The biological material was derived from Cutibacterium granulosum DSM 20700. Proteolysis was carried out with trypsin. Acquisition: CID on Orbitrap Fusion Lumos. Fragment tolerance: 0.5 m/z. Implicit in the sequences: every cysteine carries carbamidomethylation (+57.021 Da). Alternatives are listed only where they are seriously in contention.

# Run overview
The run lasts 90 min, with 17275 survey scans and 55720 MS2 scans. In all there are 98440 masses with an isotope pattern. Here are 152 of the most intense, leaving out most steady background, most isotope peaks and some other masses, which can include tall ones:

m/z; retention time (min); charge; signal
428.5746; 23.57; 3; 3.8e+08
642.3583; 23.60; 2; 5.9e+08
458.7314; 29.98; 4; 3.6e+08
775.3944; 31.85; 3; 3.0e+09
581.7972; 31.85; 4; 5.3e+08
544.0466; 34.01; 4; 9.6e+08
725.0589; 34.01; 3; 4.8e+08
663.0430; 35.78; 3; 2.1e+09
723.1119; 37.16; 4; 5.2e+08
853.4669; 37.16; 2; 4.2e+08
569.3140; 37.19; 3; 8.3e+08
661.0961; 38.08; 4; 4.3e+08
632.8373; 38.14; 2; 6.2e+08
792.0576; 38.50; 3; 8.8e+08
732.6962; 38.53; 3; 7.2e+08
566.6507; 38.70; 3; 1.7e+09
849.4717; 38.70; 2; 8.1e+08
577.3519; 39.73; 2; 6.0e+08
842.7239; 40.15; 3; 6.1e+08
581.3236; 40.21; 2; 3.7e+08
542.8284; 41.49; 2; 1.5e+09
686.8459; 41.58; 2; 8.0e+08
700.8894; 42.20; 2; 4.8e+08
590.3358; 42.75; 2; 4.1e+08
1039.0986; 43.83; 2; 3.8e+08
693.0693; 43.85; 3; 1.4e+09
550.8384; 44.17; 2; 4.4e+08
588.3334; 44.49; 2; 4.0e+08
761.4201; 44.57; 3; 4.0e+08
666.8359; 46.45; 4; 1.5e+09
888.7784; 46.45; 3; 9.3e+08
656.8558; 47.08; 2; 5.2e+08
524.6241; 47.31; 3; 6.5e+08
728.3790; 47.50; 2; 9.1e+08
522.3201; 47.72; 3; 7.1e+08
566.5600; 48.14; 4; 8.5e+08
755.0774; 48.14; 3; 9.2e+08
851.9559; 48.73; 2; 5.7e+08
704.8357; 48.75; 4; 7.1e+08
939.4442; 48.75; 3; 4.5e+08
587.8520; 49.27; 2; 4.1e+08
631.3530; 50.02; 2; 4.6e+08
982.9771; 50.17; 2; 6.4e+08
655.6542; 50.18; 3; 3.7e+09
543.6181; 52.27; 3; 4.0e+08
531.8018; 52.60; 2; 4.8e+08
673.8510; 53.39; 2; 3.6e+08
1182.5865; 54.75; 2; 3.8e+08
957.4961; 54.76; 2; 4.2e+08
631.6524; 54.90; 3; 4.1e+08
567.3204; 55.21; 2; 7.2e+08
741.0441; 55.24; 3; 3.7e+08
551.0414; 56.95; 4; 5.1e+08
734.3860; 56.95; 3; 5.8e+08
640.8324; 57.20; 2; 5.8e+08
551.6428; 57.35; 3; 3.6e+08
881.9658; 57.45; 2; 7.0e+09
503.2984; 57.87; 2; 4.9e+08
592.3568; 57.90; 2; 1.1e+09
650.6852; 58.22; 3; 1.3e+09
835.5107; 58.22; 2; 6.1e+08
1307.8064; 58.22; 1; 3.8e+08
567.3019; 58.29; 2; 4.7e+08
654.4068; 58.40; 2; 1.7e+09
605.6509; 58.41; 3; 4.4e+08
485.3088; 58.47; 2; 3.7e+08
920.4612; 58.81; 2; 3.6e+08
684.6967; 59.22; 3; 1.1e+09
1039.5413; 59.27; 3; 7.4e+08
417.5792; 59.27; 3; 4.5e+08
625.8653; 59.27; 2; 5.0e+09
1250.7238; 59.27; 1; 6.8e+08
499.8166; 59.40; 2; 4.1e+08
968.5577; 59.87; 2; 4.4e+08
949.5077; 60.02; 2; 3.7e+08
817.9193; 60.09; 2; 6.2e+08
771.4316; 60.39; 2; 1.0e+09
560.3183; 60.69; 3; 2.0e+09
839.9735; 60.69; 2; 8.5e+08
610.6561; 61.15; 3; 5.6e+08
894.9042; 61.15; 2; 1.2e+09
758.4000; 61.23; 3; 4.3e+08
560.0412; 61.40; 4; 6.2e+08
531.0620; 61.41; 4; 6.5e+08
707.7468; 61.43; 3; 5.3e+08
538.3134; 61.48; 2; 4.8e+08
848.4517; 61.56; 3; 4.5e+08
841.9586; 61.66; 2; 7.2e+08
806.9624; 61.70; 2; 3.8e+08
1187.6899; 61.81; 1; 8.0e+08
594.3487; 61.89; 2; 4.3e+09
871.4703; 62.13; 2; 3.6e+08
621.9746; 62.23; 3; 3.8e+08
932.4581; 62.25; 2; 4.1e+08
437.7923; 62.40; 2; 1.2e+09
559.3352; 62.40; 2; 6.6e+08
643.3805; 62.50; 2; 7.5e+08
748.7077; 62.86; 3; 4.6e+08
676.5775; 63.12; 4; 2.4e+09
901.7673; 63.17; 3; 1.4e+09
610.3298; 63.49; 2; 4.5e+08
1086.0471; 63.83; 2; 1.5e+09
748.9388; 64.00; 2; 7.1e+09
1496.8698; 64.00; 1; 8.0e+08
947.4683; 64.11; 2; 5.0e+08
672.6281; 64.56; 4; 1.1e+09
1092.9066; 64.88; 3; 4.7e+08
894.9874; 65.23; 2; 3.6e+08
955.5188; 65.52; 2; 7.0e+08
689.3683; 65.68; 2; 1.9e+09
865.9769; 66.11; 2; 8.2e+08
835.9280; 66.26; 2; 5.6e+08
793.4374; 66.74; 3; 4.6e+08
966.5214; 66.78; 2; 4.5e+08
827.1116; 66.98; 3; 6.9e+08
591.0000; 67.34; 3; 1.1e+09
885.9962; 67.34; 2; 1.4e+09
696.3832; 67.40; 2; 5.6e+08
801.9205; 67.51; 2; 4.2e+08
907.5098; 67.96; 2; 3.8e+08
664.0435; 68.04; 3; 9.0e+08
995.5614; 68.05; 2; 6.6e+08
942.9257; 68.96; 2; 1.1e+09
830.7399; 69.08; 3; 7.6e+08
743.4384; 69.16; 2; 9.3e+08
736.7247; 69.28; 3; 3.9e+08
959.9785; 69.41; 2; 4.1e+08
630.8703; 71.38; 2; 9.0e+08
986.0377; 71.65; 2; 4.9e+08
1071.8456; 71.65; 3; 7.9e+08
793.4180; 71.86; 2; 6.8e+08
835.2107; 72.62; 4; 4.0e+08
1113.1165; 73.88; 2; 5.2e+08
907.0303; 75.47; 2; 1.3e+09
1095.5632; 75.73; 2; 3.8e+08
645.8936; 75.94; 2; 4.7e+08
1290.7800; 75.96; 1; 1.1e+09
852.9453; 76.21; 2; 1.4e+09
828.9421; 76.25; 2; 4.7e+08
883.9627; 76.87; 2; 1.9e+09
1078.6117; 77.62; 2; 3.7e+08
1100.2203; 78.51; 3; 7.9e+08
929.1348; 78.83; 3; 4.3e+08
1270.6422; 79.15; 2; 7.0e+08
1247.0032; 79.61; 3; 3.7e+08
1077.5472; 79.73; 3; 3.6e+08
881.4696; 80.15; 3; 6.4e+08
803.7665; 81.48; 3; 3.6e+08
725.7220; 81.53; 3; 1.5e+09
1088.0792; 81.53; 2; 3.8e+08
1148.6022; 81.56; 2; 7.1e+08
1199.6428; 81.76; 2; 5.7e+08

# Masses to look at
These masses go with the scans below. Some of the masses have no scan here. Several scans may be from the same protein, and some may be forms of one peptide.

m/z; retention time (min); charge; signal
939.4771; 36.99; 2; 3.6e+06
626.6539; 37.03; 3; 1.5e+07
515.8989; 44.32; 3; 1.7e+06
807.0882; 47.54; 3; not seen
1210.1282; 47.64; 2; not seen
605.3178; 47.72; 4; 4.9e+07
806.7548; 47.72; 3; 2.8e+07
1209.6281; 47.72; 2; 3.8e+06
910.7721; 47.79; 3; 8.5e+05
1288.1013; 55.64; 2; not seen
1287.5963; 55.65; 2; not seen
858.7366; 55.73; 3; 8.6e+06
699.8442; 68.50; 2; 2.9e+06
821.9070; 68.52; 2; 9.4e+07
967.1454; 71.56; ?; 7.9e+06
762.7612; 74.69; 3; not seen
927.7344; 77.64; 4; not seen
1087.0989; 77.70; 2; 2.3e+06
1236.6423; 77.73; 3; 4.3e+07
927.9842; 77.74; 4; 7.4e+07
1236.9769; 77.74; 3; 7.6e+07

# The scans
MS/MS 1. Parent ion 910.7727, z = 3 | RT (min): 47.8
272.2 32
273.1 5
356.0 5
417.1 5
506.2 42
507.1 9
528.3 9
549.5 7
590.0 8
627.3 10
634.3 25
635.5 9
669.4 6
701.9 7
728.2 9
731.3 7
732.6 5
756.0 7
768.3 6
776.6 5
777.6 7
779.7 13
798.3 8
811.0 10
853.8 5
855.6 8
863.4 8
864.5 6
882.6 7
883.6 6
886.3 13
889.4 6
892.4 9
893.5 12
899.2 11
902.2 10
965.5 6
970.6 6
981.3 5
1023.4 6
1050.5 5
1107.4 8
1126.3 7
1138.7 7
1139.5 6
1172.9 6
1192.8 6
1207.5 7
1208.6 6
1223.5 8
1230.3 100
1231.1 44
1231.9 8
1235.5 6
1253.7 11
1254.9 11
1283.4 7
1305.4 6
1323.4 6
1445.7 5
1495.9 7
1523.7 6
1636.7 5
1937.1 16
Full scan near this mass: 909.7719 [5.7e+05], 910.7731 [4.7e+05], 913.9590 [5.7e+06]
Interpretation: RSFDQPPPVIDKDGEWSQFNDPR
Estimated confidence: 99%
Fragment assignments: [(272.2, "y(2)"), (506.2, "b(4)"), (507.1, "b(4) isotope"), (590.0, "y(9) 2+"), (627.3, "b(11) 2+"), (634.3, "b(5)"), (635.5, "b(5) isotope"), (731.3, "b(6)"), (853.8, "y(14) 2+"), (863.4, "y(7)"), (1230.3, "b(21) 2+"), (1495.9, "b(13)")]

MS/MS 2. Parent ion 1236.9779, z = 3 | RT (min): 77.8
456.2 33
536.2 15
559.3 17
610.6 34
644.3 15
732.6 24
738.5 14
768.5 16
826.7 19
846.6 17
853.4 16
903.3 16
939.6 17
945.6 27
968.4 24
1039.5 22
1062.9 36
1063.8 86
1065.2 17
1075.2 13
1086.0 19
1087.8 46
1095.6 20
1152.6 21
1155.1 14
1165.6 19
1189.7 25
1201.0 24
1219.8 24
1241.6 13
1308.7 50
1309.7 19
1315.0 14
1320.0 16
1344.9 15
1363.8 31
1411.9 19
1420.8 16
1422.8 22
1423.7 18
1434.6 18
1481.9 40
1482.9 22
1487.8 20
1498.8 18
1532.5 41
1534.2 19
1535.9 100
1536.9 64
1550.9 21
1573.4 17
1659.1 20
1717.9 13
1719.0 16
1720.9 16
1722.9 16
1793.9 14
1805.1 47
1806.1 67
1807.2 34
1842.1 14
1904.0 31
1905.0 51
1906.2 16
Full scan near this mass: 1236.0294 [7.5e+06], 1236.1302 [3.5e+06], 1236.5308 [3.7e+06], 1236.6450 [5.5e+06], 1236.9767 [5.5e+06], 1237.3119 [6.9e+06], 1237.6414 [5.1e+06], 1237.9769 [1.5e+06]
Interpretation: HLDGISDDDIAGVNIPTGIPLLYELDDDFKPVIK isolated at M+1
Estimated confidence: 85%
Not ruled out: something unlisted 15%
Fragment assignments: [(456.2, "y(4)"), (738.5, "b(7)"), (768.5, "b(15) 2+"), (846.6, "y(7)"), (853.4, "b(8)"), (903.3, "y(15) 2+"), (968.4, "b(9)"), (1152.6, "b(11)"), (1189.7, "y(10)"), (1201.0, "y(21) 2+"), (1308.7, "b(13)"), (1309.7, "b(13) isotope"), (1422.8, "b(14)"), (1423.7, "b(14) isotope"), (1481.9, "y(12)"), (1482.9, "y(12) isotope"), (1535.9, "b(15)"), (1536.9, "b(15) isotope"), (1805.1, "y(15)"), (1904.0, "b(19)")]

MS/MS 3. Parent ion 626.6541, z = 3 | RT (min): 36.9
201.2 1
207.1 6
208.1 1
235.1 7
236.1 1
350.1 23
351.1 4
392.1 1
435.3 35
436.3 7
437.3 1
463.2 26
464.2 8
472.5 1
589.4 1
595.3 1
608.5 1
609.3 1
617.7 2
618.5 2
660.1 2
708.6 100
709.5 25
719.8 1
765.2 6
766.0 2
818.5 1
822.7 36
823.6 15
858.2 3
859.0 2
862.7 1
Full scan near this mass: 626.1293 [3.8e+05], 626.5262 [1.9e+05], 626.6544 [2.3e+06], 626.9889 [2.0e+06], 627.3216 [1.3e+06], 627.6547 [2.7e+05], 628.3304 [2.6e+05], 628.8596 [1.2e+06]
Interpretation: YADIPSSQRPLTECLK
Estimated confidence: 90%
Fragment assignments: [(207.1, "a(2)"), (235.1, "b(2)"), (350.1, "b(3)"), (351.1, "b(3) isotope"), (435.3, "a(4)"), (463.2, "b(4)"), (464.2, "b(4) isotope"), (660.1, "y(11) 2+"), (708.6, "y(12) 2+"), (765.2, "y(13) 2+"), (822.7, "y(14) 2+"), (858.2, "y(15) 2+")]

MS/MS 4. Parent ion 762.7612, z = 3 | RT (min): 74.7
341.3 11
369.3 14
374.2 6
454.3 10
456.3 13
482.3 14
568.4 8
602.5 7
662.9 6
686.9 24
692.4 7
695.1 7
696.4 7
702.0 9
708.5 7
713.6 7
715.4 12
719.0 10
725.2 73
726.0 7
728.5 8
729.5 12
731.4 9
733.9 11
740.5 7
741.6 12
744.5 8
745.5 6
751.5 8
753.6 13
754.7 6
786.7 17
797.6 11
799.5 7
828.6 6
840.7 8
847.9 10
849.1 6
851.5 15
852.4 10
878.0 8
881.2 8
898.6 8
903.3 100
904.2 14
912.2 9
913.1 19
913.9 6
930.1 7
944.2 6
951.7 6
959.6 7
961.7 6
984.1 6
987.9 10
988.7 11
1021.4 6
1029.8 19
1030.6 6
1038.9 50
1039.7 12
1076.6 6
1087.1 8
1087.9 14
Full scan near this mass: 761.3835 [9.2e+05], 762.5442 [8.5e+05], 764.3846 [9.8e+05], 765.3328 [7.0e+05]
Interpretation: IPTGIPLLYELDDDFKPVIK
Estimated confidence: 99%
Fragment assignments: [(341.3, "y(3)-H2O or a(4)"), (369.3, "b(4)"), (454.3, "a(5)"), (456.3, "y(4)"), (482.3, "b(5)"), (692.4, "b(7)"), (725.2, "y(19) 3+"), (731.4, "y(6)"), (741.6, "y(12) 2+"), (828.6, "y(7)-H2O"), (903.3, "y(15) 2+"), (959.6, "y(16) 2+"), (961.7, "y(8)"), (987.9, "y(17) 2+"), (1038.9, "y(18) 2+"), (1076.6, "y(9)"), (1087.1, "y(19) 2+")]

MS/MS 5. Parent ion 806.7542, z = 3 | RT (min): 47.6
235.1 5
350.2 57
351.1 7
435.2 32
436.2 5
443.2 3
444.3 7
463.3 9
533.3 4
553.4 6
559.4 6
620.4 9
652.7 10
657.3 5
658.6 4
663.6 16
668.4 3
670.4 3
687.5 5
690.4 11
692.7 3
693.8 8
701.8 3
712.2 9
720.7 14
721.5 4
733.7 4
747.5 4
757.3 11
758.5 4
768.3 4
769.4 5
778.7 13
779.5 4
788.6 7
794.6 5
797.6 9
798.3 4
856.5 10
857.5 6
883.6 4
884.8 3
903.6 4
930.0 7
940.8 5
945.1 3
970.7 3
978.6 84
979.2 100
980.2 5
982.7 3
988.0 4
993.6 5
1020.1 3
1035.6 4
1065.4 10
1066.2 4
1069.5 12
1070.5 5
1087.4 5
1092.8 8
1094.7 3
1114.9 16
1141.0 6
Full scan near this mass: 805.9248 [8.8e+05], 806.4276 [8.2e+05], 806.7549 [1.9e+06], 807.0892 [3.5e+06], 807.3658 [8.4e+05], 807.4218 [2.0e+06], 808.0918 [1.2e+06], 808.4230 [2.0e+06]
Compared with scan 3, the neutral mass is about 540.30 Da heavier. Shared peaks include that scan's b(2), b(3) and b(4). Shifted by that mass, divided by the ion's charge: scan 3's y(11) 2+ to 930.0 (y(16) 2+ here), y(12) 2+ to 978.6 (y(17) 2+ here), y(14) 2+ to 1092.8 (y(19) 2+ here).
Interpretation: YADIPSSQRPLTECLKDVVAR
Estimated confidence: 99%
Fragment assignments: [(235.1, "b(2)"), (350.2, "b(3)"), (351.1, "b(3) isotope"), (435.2, "y(11) 3+ or a(4)"), (444.3, "y(4)"), (463.3, "b(4)"), (559.4, "y(5)"), (620.4, "y(16) 3+"), (652.7, "y(11) 2+ or y(17) 3+"), (670.4, "y(6)-NH3"), (687.5, "y(6)"), (690.4, "y(18) 3+"), (778.7, "y(13) 2+"), (930.0, "y(16) 2+"), (978.6, "y(17) 2+"), (988.0, "b(17) 2+"), (1092.8, "y(19) 2+")]

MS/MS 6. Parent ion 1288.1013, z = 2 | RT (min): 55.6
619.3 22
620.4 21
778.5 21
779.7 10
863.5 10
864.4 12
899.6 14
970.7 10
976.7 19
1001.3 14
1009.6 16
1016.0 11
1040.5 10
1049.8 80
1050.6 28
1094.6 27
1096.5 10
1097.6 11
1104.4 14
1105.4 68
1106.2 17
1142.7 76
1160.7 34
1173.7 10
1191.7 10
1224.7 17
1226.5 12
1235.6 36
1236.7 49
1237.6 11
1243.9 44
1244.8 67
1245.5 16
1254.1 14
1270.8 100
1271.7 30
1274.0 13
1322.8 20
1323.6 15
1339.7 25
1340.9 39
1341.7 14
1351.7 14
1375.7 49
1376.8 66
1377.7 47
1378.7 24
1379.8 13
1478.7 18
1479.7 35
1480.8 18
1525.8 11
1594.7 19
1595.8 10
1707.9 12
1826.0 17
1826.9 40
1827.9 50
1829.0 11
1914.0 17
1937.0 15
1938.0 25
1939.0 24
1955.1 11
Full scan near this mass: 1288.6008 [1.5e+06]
Interpretation: SFDQPPPVIDKDGEWSQFN(+0.98)DPR
Estimated confidence: 55%
Not ruled out: SFDQPPPVIDKDGEWSQ(+0.98)FNDPR 15%; something unlisted 30%
Fragment assignments (top candidate): [(864.4, "y(7)"), (1001.3, "y(17) 2+"), (1049.8, "y(18) 2+"), (1096.5, "b(10)"), (1224.7, "b(11)"), (1236.7, "y(10)"), (1237.6, "y(10) isotope"), (1244.8, "y(21) 2+"), (1322.8, "b(12)-NH3"), (1323.6, "b(12)-NH3 isotope"), (1339.7, "b(12)"), (1351.7, "y(11)"), (1479.7, "y(12)"), (1480.8, "y(12) isotope"), (1525.8, "b(14)"), (1594.7, "y(13)"), (1595.8, "y(13) isotope"), (1707.9, "y(14)")]

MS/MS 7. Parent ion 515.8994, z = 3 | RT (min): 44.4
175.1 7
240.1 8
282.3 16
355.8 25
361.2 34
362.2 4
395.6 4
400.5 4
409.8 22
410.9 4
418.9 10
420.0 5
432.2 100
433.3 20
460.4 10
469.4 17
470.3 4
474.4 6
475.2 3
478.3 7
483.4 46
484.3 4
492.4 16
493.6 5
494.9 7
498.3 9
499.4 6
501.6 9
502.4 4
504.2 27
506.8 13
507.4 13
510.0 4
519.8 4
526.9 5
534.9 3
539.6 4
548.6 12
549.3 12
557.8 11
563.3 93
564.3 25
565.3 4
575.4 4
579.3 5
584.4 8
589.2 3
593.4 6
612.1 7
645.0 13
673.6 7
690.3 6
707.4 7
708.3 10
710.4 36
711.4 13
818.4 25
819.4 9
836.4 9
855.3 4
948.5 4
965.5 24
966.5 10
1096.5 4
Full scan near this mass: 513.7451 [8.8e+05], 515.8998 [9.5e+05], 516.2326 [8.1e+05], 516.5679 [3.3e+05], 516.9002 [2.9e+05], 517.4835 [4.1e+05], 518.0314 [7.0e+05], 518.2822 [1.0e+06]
Interpretation: EKYGDDQFMAWR
Estimated confidence: 99%
Fragment assignments: [(175.1, "y(1)"), (282.3, "y(4) 2+"), (355.8, "y(5) 2+"), (361.2, "y(2)"), (362.2, "y(2) isotope"), (409.8, "b(7)-H2O 2+"), (418.9, "b(7) 2+"), (432.2, "y(3)"), (433.3, "y(3) isotope"), (478.3, "b(4)"), (483.4, "b(8)-H2O 2+"), (492.4, "b(8) 2+"), (534.9, "y(8) 2+"), (557.8, "b(9) 2+"), (563.3, "y(4)"), (564.3, "y(4) isotope"), (584.4, "b(10)-H2O 2+"), (645.0, "y(10) 2+"), (690.3, "b(6)-H2O"), (708.3, "b(6)"), (710.4, "y(5)"), (711.4, "y(5) isotope"), (818.4, "b(7)-H2O"), (819.4, "b(7)-H2O isotope"), (836.4, "b(7)"), (965.5, "b(8)-H2O"), (966.5, "b(8)-H2O isotope"), (1096.5, "b(9)-H2O")]

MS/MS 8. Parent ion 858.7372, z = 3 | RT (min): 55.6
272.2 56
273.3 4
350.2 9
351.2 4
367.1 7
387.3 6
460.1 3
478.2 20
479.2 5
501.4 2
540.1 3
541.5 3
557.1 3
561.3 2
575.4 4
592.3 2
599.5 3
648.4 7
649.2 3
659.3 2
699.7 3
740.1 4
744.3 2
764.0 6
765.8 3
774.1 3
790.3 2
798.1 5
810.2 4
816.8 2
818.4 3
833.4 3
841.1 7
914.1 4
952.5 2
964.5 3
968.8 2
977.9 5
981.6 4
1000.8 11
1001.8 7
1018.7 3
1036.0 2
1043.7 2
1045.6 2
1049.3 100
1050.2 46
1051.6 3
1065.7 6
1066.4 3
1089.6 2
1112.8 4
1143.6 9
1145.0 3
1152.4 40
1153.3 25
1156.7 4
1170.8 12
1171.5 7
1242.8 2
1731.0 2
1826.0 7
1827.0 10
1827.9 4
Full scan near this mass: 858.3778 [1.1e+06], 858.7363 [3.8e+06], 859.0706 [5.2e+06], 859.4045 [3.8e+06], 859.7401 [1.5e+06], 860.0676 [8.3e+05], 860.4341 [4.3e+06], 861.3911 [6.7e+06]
Against scan 1, the neutral mass is about 156.11 Da lighter. Shared peaks include scan 1's y(2). Shifted by that mass, divided by the ion's charge: scan 1's b(4) to 350.2 (b(3) here), b(5) to 478.2 (b(4) here), b(6) to 575.4 (b(5) here), b(21) 2+ to 1152.4 (b(20) 2+ here).
Interpretation: SFDQPPPVIDKDGEWSQFNDPR
Estimated confidence: 99%
Fragment assignments: [(272.2, "y(2)"), (350.2, "b(3)"), (387.3, "y(3)"), (478.2, "b(4)"), (479.2, "b(4) isotope"), (501.4, "y(4)"), (575.4, "b(5)"), (648.4, "y(5)"), (649.2, "y(5) isotope"), (740.1, "y(12) 2+"), (981.6, "b(9)"), (1000.8, "y(17) 2+"), (1049.3, "y(18) 2+ or y(8)"), (1152.4, "b(20) 2+"), (1170.8, "y(20) 2+")]

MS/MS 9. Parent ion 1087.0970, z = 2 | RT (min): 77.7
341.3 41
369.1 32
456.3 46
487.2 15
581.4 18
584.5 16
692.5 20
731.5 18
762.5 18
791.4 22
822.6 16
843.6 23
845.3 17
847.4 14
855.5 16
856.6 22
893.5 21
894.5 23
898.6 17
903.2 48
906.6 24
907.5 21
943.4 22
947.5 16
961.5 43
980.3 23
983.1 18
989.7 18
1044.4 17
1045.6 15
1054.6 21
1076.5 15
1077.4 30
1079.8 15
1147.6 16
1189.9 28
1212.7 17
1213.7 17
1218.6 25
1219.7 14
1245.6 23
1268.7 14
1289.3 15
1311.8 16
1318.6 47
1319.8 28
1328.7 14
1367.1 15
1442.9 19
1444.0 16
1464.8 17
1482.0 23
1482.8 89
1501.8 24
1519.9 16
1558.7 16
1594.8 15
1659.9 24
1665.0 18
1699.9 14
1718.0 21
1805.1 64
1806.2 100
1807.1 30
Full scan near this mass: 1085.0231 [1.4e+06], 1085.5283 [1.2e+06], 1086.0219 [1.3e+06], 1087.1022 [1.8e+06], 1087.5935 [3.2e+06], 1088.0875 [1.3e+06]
Relative to scan 4, this peptide measures about 113.08 Da lighter. The peaks in common include that scan's y(4), y(6), y(8), y(9) and y(15) 2+. Moved by the same mass: that scan's b(5) to 369.1 (b(4) here).
Interpretation: PTGIPLLYELDDDFKPVIK
Estimated confidence: 99%
Fragment assignments: [(341.3, "y(3)-H2O"), (369.1, "b(4)"), (456.3, "y(4)"), (584.5, "y(5)"), (692.5, "b(7)"), (731.5, "y(6)"), (855.5, "b(8)"), (903.2, "y(15) 2+"), (961.5, "y(8)"), (1076.5, "y(9)"), (1212.7, "b(11)"), (1318.6, "y(11)"), (1319.8, "y(11) isotope"), (1464.8, "y(12)-NH3"), (1482.0, "y(12)"), (1594.8, "y(13)"), (1699.9, "b(15)-H2O"), (1718.0, "b(15)"), (1805.1, "y(15)")]

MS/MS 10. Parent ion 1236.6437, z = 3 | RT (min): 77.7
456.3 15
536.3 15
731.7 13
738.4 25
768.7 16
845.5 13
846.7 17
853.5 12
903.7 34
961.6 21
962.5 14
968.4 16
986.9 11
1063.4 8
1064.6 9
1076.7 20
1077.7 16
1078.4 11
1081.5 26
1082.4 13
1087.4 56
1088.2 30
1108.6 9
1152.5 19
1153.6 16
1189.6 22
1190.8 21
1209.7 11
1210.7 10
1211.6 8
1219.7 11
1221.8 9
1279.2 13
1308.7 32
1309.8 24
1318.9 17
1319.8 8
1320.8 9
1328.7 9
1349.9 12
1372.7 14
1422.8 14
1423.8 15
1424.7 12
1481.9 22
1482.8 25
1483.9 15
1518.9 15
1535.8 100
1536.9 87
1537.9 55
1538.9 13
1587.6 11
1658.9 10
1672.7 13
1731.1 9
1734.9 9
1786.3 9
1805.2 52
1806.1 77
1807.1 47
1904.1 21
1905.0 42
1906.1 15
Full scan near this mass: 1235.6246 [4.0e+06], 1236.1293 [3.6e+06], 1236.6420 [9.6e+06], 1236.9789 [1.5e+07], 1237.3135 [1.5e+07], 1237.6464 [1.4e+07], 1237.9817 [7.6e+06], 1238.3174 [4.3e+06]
Relative to scan 4, this peptide measures about 1421.65 Da heavier. The peaks in common include scan 4's y(6), y(8), y(9) and y(19) 2+. Moved by the same mass: that scan's b(5) to 1904.1 (b(19) here).
Interpretation: HLDGISDDDIAGVNIPTGIPLLYELDDDFKPVIK
Estimated confidence: 99%
Fragment assignments: [(536.3, "b(5)"), (731.7, "y(6)"), (738.4, "b(7)"), (768.7, "b(15) 2+"), (846.7, "y(7)"), (853.5, "b(8)"), (961.6, "y(8)"), (962.5, "y(8) isotope"), (968.4, "b(9)"), (1076.7, "y(9)"), (1077.7, "y(9) isotope"), (1081.5, "b(10)"), (1082.4, "b(10) isotope"), (1087.4, "y(19) 2+"), (1152.5, "b(11)"), (1153.6, "b(11) isotope"), (1189.6, "y(10)"), (1209.7, "b(12)"), (1210.7, "b(12) isotope"), (1308.7, "b(13)"), (1309.8, "b(13) isotope"), (1318.9, "y(11)"), (1319.8, "y(11) isotope"), (1422.8, "b(14)"), (1481.9, "y(12)"), (1482.8, "y(12) isotope"), (1518.9, "b(15)-NH3"), (1535.8, "b(15)"), (1536.9, "b(15) isotope"), (1786.3, "y(33) 2+"), (1805.2, "y(15)"), (1904.1, "b(19)")]

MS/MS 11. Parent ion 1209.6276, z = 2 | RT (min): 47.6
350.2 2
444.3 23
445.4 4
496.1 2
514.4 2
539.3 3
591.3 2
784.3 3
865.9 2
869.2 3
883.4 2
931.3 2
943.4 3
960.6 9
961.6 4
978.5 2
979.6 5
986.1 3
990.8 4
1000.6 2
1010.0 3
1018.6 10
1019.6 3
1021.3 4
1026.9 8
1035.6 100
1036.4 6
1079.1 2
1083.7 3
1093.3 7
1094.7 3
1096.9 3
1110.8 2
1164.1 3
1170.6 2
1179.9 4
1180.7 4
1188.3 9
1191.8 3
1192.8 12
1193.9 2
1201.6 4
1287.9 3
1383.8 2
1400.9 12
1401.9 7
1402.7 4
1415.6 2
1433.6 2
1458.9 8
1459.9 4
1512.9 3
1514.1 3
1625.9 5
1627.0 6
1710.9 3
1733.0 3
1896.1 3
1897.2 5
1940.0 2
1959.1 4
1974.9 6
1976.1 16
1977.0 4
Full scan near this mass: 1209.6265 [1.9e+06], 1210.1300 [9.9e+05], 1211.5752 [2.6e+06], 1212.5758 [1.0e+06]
Interpretation: YADIPSSQRPLTECLKDVVAR
Estimated confidence: 90%
Fragment assignments: [(350.2, "b(3)"), (444.3, "y(4)"), (960.6, "y(8)"), (961.6, "y(8) isotope"), (990.8, "a(9)"), (1000.6, "b(9)-H2O"), (1018.6, "b(9)"), (1019.6, "b(9) isotope"), (1383.8, "y(12)-NH3"), (1400.9, "y(12)"), (1401.9, "y(12) isotope"), (1458.9, "b(13)"), (1459.9, "b(13) isotope"), (1974.9, "b(17)")]

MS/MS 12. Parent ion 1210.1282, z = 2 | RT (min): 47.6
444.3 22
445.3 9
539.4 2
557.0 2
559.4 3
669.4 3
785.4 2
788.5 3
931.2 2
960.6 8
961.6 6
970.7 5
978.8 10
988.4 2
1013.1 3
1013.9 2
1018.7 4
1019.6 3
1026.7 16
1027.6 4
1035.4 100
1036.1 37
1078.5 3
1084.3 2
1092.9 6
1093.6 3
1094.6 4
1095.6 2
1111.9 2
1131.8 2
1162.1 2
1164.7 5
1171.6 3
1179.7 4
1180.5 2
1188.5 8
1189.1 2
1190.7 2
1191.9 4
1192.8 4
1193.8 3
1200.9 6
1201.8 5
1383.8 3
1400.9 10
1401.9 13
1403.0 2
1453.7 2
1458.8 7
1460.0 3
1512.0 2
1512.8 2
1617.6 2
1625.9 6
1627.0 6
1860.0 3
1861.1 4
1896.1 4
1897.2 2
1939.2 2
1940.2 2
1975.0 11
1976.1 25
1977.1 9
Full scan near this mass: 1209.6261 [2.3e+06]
Interpretation: YADIPSSQRPLTECLKDVVAR isolated at M+1
Estimated confidence: 75%
Not ruled out: YADIPSSQ(+0.98)RPLTECLKDVVAR 10%
A deamidated peptide is hard to tell from a heavier isotope of the unmodified one.
Fragment assignments (top candidate): [(444.3, "y(4)"), (559.4, "y(5)"), (960.6, "y(8)"), (961.6, "y(8) isotope"), (978.8, "y(17) 2+"), (1018.7, "b(9)"), (1019.6, "b(9) isotope"), (1035.4, "y(18) 2+"), (1092.9, "y(19) 2+"), (1190.7, "y(10)"), (1383.8, "y(12)-NH3"), (1400.9, "y(12)"), (1458.8, "b(13)"), (1460.0, "b(13) isotope"), (1860.0, "b(16)"), (1861.1, "b(16) isotope"), (1975.0, "b(17)")]

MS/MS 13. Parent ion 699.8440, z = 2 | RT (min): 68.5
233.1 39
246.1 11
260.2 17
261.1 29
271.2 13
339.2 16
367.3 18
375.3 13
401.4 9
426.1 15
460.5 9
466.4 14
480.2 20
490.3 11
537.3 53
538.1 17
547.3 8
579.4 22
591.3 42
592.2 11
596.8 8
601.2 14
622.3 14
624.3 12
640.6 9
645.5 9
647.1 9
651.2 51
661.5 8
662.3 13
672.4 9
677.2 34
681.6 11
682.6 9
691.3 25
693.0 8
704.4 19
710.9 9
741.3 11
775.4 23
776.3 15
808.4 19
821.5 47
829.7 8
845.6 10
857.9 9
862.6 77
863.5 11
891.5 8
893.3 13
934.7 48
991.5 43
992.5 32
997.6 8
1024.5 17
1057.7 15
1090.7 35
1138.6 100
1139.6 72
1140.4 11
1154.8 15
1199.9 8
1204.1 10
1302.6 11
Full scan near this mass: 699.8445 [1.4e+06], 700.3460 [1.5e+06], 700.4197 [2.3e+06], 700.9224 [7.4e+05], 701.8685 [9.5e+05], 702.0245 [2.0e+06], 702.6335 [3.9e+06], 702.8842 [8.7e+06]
Interpretation: PYFESAITDDLK
Estimated confidence: 99%
Fragment assignments: [(233.1, "a(2)"), (260.2, "y(2)"), (261.1, "b(2)"), (375.3, "y(3)"), (490.3, "y(4)"), (537.3, "b(4)"), (591.3, "y(5)"), (592.2, "y(5) isotope"), (624.3, "b(5)"), (651.2, "y(11) 2+"), (704.4, "y(6)"), (775.4, "y(7)"), (776.3, "y(7) isotope"), (808.4, "b(7)"), (862.6, "y(8)"), (863.5, "y(8) isotope"), (891.5, "b(8)-H2O"), (991.5, "y(9)"), (992.5, "y(9) isotope"), (1024.5, "b(9)"), (1138.6, "y(10)"), (1139.6, "y(10) isotope")]

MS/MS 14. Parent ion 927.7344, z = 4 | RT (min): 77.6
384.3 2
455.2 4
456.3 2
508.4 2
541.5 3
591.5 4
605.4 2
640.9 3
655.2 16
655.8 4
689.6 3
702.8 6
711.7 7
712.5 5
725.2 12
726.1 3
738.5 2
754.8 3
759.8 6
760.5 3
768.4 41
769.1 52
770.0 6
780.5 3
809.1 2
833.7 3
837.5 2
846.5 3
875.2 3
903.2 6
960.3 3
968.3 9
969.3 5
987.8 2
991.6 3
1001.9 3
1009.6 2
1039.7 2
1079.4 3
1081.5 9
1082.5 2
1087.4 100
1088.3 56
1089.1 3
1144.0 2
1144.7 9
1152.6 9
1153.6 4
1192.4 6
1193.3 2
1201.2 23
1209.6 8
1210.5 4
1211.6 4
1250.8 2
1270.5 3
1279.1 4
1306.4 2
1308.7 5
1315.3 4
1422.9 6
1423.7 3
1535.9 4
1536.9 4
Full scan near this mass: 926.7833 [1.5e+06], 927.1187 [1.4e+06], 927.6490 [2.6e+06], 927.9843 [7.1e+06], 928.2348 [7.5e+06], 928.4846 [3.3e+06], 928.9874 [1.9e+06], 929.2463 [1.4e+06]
The same neutral mass as scan 10, at another charge and at about the same time. The peaks in common include that scan's b(9), b(10), b(11), b(12), b(13), b(15), b(15) 2+ and y(19) 2+.
Interpretation: HLDGISDDDIAGVNIPTGIPLLYELDDDFKPVIK
Estimated confidence: 90%
Fragment assignments: [(655.2, "b(13) 2+"), (725.2, "y(19) 3+"), (738.5, "b(7)"), (768.4, "b(15) 2+"), (903.2, "y(15) 2+"), (968.3, "b(9)"), (969.3, "b(9) isotope"), (1081.5, "b(10)"), (1082.5, "b(10) isotope"), (1087.4, "y(19) 2+"), (1144.7, "b(32)-NH3 3+ or b(32)-H2O 3+"), (1152.6, "b(11)"), (1153.6, "b(11) isotope"), (1209.6, "b(12)"), (1210.5, "b(12) isotope"), (1308.7, "b(13)"), (1535.9, "b(15)"), (1536.9, "b(15) isotope")]

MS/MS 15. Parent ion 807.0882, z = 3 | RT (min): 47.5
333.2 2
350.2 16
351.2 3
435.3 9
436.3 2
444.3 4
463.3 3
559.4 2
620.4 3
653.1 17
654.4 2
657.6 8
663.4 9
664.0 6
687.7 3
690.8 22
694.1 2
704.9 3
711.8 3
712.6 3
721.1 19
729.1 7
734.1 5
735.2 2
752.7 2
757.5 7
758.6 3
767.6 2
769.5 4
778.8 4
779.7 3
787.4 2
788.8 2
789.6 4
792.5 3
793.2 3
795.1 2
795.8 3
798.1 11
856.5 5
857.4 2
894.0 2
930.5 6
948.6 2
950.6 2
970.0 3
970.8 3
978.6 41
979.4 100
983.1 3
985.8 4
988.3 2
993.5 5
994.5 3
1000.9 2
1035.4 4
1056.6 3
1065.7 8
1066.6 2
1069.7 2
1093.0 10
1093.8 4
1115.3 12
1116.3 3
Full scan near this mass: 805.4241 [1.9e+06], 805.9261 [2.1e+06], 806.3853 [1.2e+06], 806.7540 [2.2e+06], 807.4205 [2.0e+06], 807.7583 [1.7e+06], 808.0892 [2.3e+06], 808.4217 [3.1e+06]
Interpretation: YADIPSSQRPLTECLKDVVAR isolated at M+1
Estimated confidence: 60%
Not ruled out: something unlisted 40%
Fragment assignments: [(350.2, "b(3)"), (351.2, "b(3) isotope"), (435.3, "y(11) 3+"), (653.1, "b(17)-H2O 3+ or y(17) 3+"), (721.1, "b(13)-H2O 2+ or b(13)-NH3 2+"), (734.1, "b(7)"), (735.2, "b(7) isotope"), (778.8, "y(13) 2+"), (978.6, "y(17) 2+"), (979.4, "b(17)-NH3 2+ or b(17)-H2O 2+"), (1093.0, "y(19) 2+"), (1115.3, "b(10)"), (1116.3, "b(10) isotope")]

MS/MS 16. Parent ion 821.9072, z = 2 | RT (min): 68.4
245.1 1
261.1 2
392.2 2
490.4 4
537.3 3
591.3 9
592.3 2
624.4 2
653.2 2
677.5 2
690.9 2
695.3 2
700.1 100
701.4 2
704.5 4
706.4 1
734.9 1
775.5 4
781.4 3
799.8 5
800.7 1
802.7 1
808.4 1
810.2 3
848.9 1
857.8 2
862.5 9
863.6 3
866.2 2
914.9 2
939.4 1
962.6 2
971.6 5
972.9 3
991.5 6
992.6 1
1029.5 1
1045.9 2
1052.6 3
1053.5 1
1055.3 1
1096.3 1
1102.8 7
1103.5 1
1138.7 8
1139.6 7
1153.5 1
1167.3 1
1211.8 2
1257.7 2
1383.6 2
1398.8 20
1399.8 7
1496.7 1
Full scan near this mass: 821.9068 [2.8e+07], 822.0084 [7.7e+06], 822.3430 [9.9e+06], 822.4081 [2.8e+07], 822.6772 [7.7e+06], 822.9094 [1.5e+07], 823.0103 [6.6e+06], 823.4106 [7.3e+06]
Compared with scan 13, this peptide measures about 244.13 Da heavier. The two peak together, so the shorter may have broken off the longer in the ion source. The peaks in common include scan 13's y(4), y(5), y(6), y(7), y(8), y(9) and y(10). Shifted by that mass: that scan's b(4) to 781.4 (b(6) here), b(7) to 1052.6 (b(9) here).
Interpretation: MIPYFESAITDDLK
Estimated confidence: 99%
Fragment assignments: [(490.4, "y(4)"), (591.3, "y(5)"), (592.3, "y(5) isotope"), (700.1, "y(12) 2+"), (704.5, "y(6)"), (775.5, "y(7)"), (781.4, "b(6)"), (862.5, "y(8)"), (863.6, "y(8) isotope"), (991.5, "y(9)"), (992.6, "y(9) isotope"), (1052.6, "b(9)"), (1053.5, "b(9) isotope"), (1138.7, "y(10)"), (1398.8, "y(12)"), (1399.8, "y(12) isotope"), (1496.7, "b(13)")]

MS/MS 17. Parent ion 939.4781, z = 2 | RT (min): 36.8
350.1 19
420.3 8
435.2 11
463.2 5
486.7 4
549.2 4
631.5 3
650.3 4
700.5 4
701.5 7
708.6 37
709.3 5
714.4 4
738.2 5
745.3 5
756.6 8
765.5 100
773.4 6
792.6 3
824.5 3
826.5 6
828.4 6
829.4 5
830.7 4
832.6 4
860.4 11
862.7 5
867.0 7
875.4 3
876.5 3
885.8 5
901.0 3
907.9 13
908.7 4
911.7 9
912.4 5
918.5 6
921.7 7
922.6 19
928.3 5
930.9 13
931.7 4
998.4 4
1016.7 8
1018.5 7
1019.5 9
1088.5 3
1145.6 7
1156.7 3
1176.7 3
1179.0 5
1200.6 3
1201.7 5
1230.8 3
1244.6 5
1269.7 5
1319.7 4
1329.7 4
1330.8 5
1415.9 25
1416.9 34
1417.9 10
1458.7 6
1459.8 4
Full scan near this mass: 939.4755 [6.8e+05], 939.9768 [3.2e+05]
The same neutral mass as scan 3, in a different charge state and at about the same time. The peaks in common include scan 3's b(3), b(4) and y(12) 2+.
Interpretation: YADIPSSQRPLTECLK
Estimated confidence: 90%
Fragment assignments: [(350.1, "b(3)"), (420.3, "y(3)"), (435.2, "a(4)"), (463.2, "b(4)"), (650.3, "y(5)"), (708.6, "y(12) 2+"), (745.3, "y(6)-H2O"), (860.4, "y(7)"), (1016.7, "y(8)"), (1018.5, "b(9)"), (1200.6, "a(11)"), (1329.7, "b(12)"), (1415.9, "y(12)"), (1458.7, "b(13)"), (1459.8, "b(13) isotope")]

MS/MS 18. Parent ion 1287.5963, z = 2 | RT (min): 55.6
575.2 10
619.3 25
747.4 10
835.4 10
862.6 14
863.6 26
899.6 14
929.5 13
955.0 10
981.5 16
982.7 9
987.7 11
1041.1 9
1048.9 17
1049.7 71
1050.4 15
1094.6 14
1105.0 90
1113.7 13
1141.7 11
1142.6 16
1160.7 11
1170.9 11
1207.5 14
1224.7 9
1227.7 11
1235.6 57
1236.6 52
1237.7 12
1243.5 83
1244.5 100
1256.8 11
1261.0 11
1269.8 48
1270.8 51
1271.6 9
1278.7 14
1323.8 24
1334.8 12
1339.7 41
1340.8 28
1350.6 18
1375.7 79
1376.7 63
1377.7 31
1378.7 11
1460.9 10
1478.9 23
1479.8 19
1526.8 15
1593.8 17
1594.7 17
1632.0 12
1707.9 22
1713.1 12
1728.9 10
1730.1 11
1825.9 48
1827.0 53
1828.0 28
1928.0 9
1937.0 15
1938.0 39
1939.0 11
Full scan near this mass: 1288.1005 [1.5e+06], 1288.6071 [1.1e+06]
Same neutral mass as scan 8, in a different charge state and at about the same time. The peaks in common include scan 8's b(5), b(9) and y(20) 2+.
Interpretation: SFDQPPPVIDKDGEWSQFNDPR
Estimated confidence: 99%
Fragment assignments: [(575.2, "b(5)"), (863.6, "y(7)"), (981.5, "b(9)"), (1049.7, "y(8)"), (1160.7, "y(9)-H2O"), (1170.9, "y(20) 2+"), (1224.7, "b(11)"), (1235.6, "y(10)"), (1236.6, "y(10) isotope"), (1244.5, "y(21) 2+"), (1278.7, "parent-H2O 2+"), (1339.7, "b(12)"), (1340.8, "b(12) isotope"), (1350.6, "y(11)"), (1478.9, "y(12)"), (1479.8, "y(12) isotope"), (1593.8, "y(13)"), (1594.7, "y(13) isotope")]

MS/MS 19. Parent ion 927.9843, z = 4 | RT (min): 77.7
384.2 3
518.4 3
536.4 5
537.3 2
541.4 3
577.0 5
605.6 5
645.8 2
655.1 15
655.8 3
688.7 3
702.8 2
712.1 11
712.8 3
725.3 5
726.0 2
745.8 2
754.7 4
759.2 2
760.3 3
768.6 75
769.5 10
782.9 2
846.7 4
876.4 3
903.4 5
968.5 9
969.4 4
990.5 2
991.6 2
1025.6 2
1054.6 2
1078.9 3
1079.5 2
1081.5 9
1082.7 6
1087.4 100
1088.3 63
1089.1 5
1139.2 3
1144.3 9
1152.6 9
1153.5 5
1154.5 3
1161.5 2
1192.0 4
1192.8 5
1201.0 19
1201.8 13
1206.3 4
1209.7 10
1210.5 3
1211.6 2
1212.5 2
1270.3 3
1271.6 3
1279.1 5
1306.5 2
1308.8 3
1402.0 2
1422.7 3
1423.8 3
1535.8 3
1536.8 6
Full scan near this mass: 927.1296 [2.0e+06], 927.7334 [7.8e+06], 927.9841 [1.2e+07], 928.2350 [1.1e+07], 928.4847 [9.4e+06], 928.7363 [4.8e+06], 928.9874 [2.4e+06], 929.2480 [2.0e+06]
Interpretation: HLDGISDDDIAGVNIPTGIPLLYELDDDFKPVIK isolated at M+1
Estimated confidence: 80%
Not ruled out: HLDGISDDDIAGVN(+0.98)IPTGIPLLYELDDDFKPVIK 10%
A deamidated peptide is hard to tell from a heavier isotope of the unmodified one.
Fragment assignments (top candidate): [(518.4, "b(5)-H2O"), (536.4, "b(5)"), (537.3, "b(5) isotope"), (541.4, "b(10) 2+"), (577.0, "b(11) 2+"), (655.1, "b(13) 2+"), (712.1, "b(14) 2+"), (768.6, "b(15) 2+"), (846.7, "y(7)"), (968.5, "b(9)"), (969.4, "b(9) isotope"), (1081.5, "b(10)"), (1082.7, "b(10) isotope"), (1087.4, "y(19) 2+"), (1152.6, "b(11)"), (1153.5, "b(11) isotope"), (1201.0, "y(21) 2+"), (1209.7, "b(12)"), (1210.5, "b(12) isotope"), (1308.8, "b(13)"), (1422.7, "b(14)"), (1423.8, "b(14) isotope"), (1535.8, "b(15)")]

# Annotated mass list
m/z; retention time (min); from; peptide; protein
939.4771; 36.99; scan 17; YADIPSSQRPLTECLK; gpmA
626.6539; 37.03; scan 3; YADIPSSQRPLTECLK; gpmA
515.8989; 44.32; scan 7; EKYGDDQFMAWR; gpmA
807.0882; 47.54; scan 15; YADIPSSQRPLTECLKDVVAR isolated at M+1 (uncertain); gpmA, if the peptide is right
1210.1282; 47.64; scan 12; YADIPSSQRPLTECLKDVVAR isolated at M+1 (uncertain); gpmA
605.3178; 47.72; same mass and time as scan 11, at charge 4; YADIPSSQRPLTECLKDVVAR; gpmA
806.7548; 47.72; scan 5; YADIPSSQRPLTECLKDVVAR; gpmA
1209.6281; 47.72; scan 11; YADIPSSQRPLTECLKDVVAR; gpmA
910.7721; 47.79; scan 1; RSFDQPPPVIDKDGEWSQFNDPR; gpmA
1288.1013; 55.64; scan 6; SFDQPPPVIDKDGEWSQFN(+0.98)DPR (uncertain); gpmA, if the peptide is right
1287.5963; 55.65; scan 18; SFDQPPPVIDKDGEWSQFNDPR; gpmA
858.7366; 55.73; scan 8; SFDQPPPVIDKDGEWSQFNDPR; gpmA
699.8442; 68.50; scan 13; PYFESAITDDLK; gpmA
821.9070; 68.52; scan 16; MIPYFESAITDDLK; gpmA
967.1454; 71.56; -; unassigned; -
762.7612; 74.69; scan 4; IPTGIPLLYELDDDFKPVIK; gpmA
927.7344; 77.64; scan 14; HLDGISDDDIAGVNIPTGIPLLYELDDDFKPVIK; gpmA
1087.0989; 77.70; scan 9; PTGIPLLYELDDDFKPVIK; gpmA
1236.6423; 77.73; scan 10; HLDGISDDDIAGVNIPTGIPLLYELDDDFKPVIK; gpmA
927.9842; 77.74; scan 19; HLDGISDDDIAGVNIPTGIPLLYELDDDFKPVIK isolated at M+1 (uncertain); gpmA
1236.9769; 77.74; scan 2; HLDGISDDDIAGVNIPTGIPLLYELDDDFKPVIK isolated at M+1; gpmA

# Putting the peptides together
- Scans 1, 2, 3, 4, 5, 7, 8, 9, 10, 11, 12, 13, 14, 16, 17, 18 and 19: 10 peptides of 2,3-bisphosphoglycerate-dependent phosphoglycerate mutase (gpmA, A0A9X5LT31). These scans cover residues 104-173 and 193-226 of its 249 residues. Scans 6 and 15 may belong here too.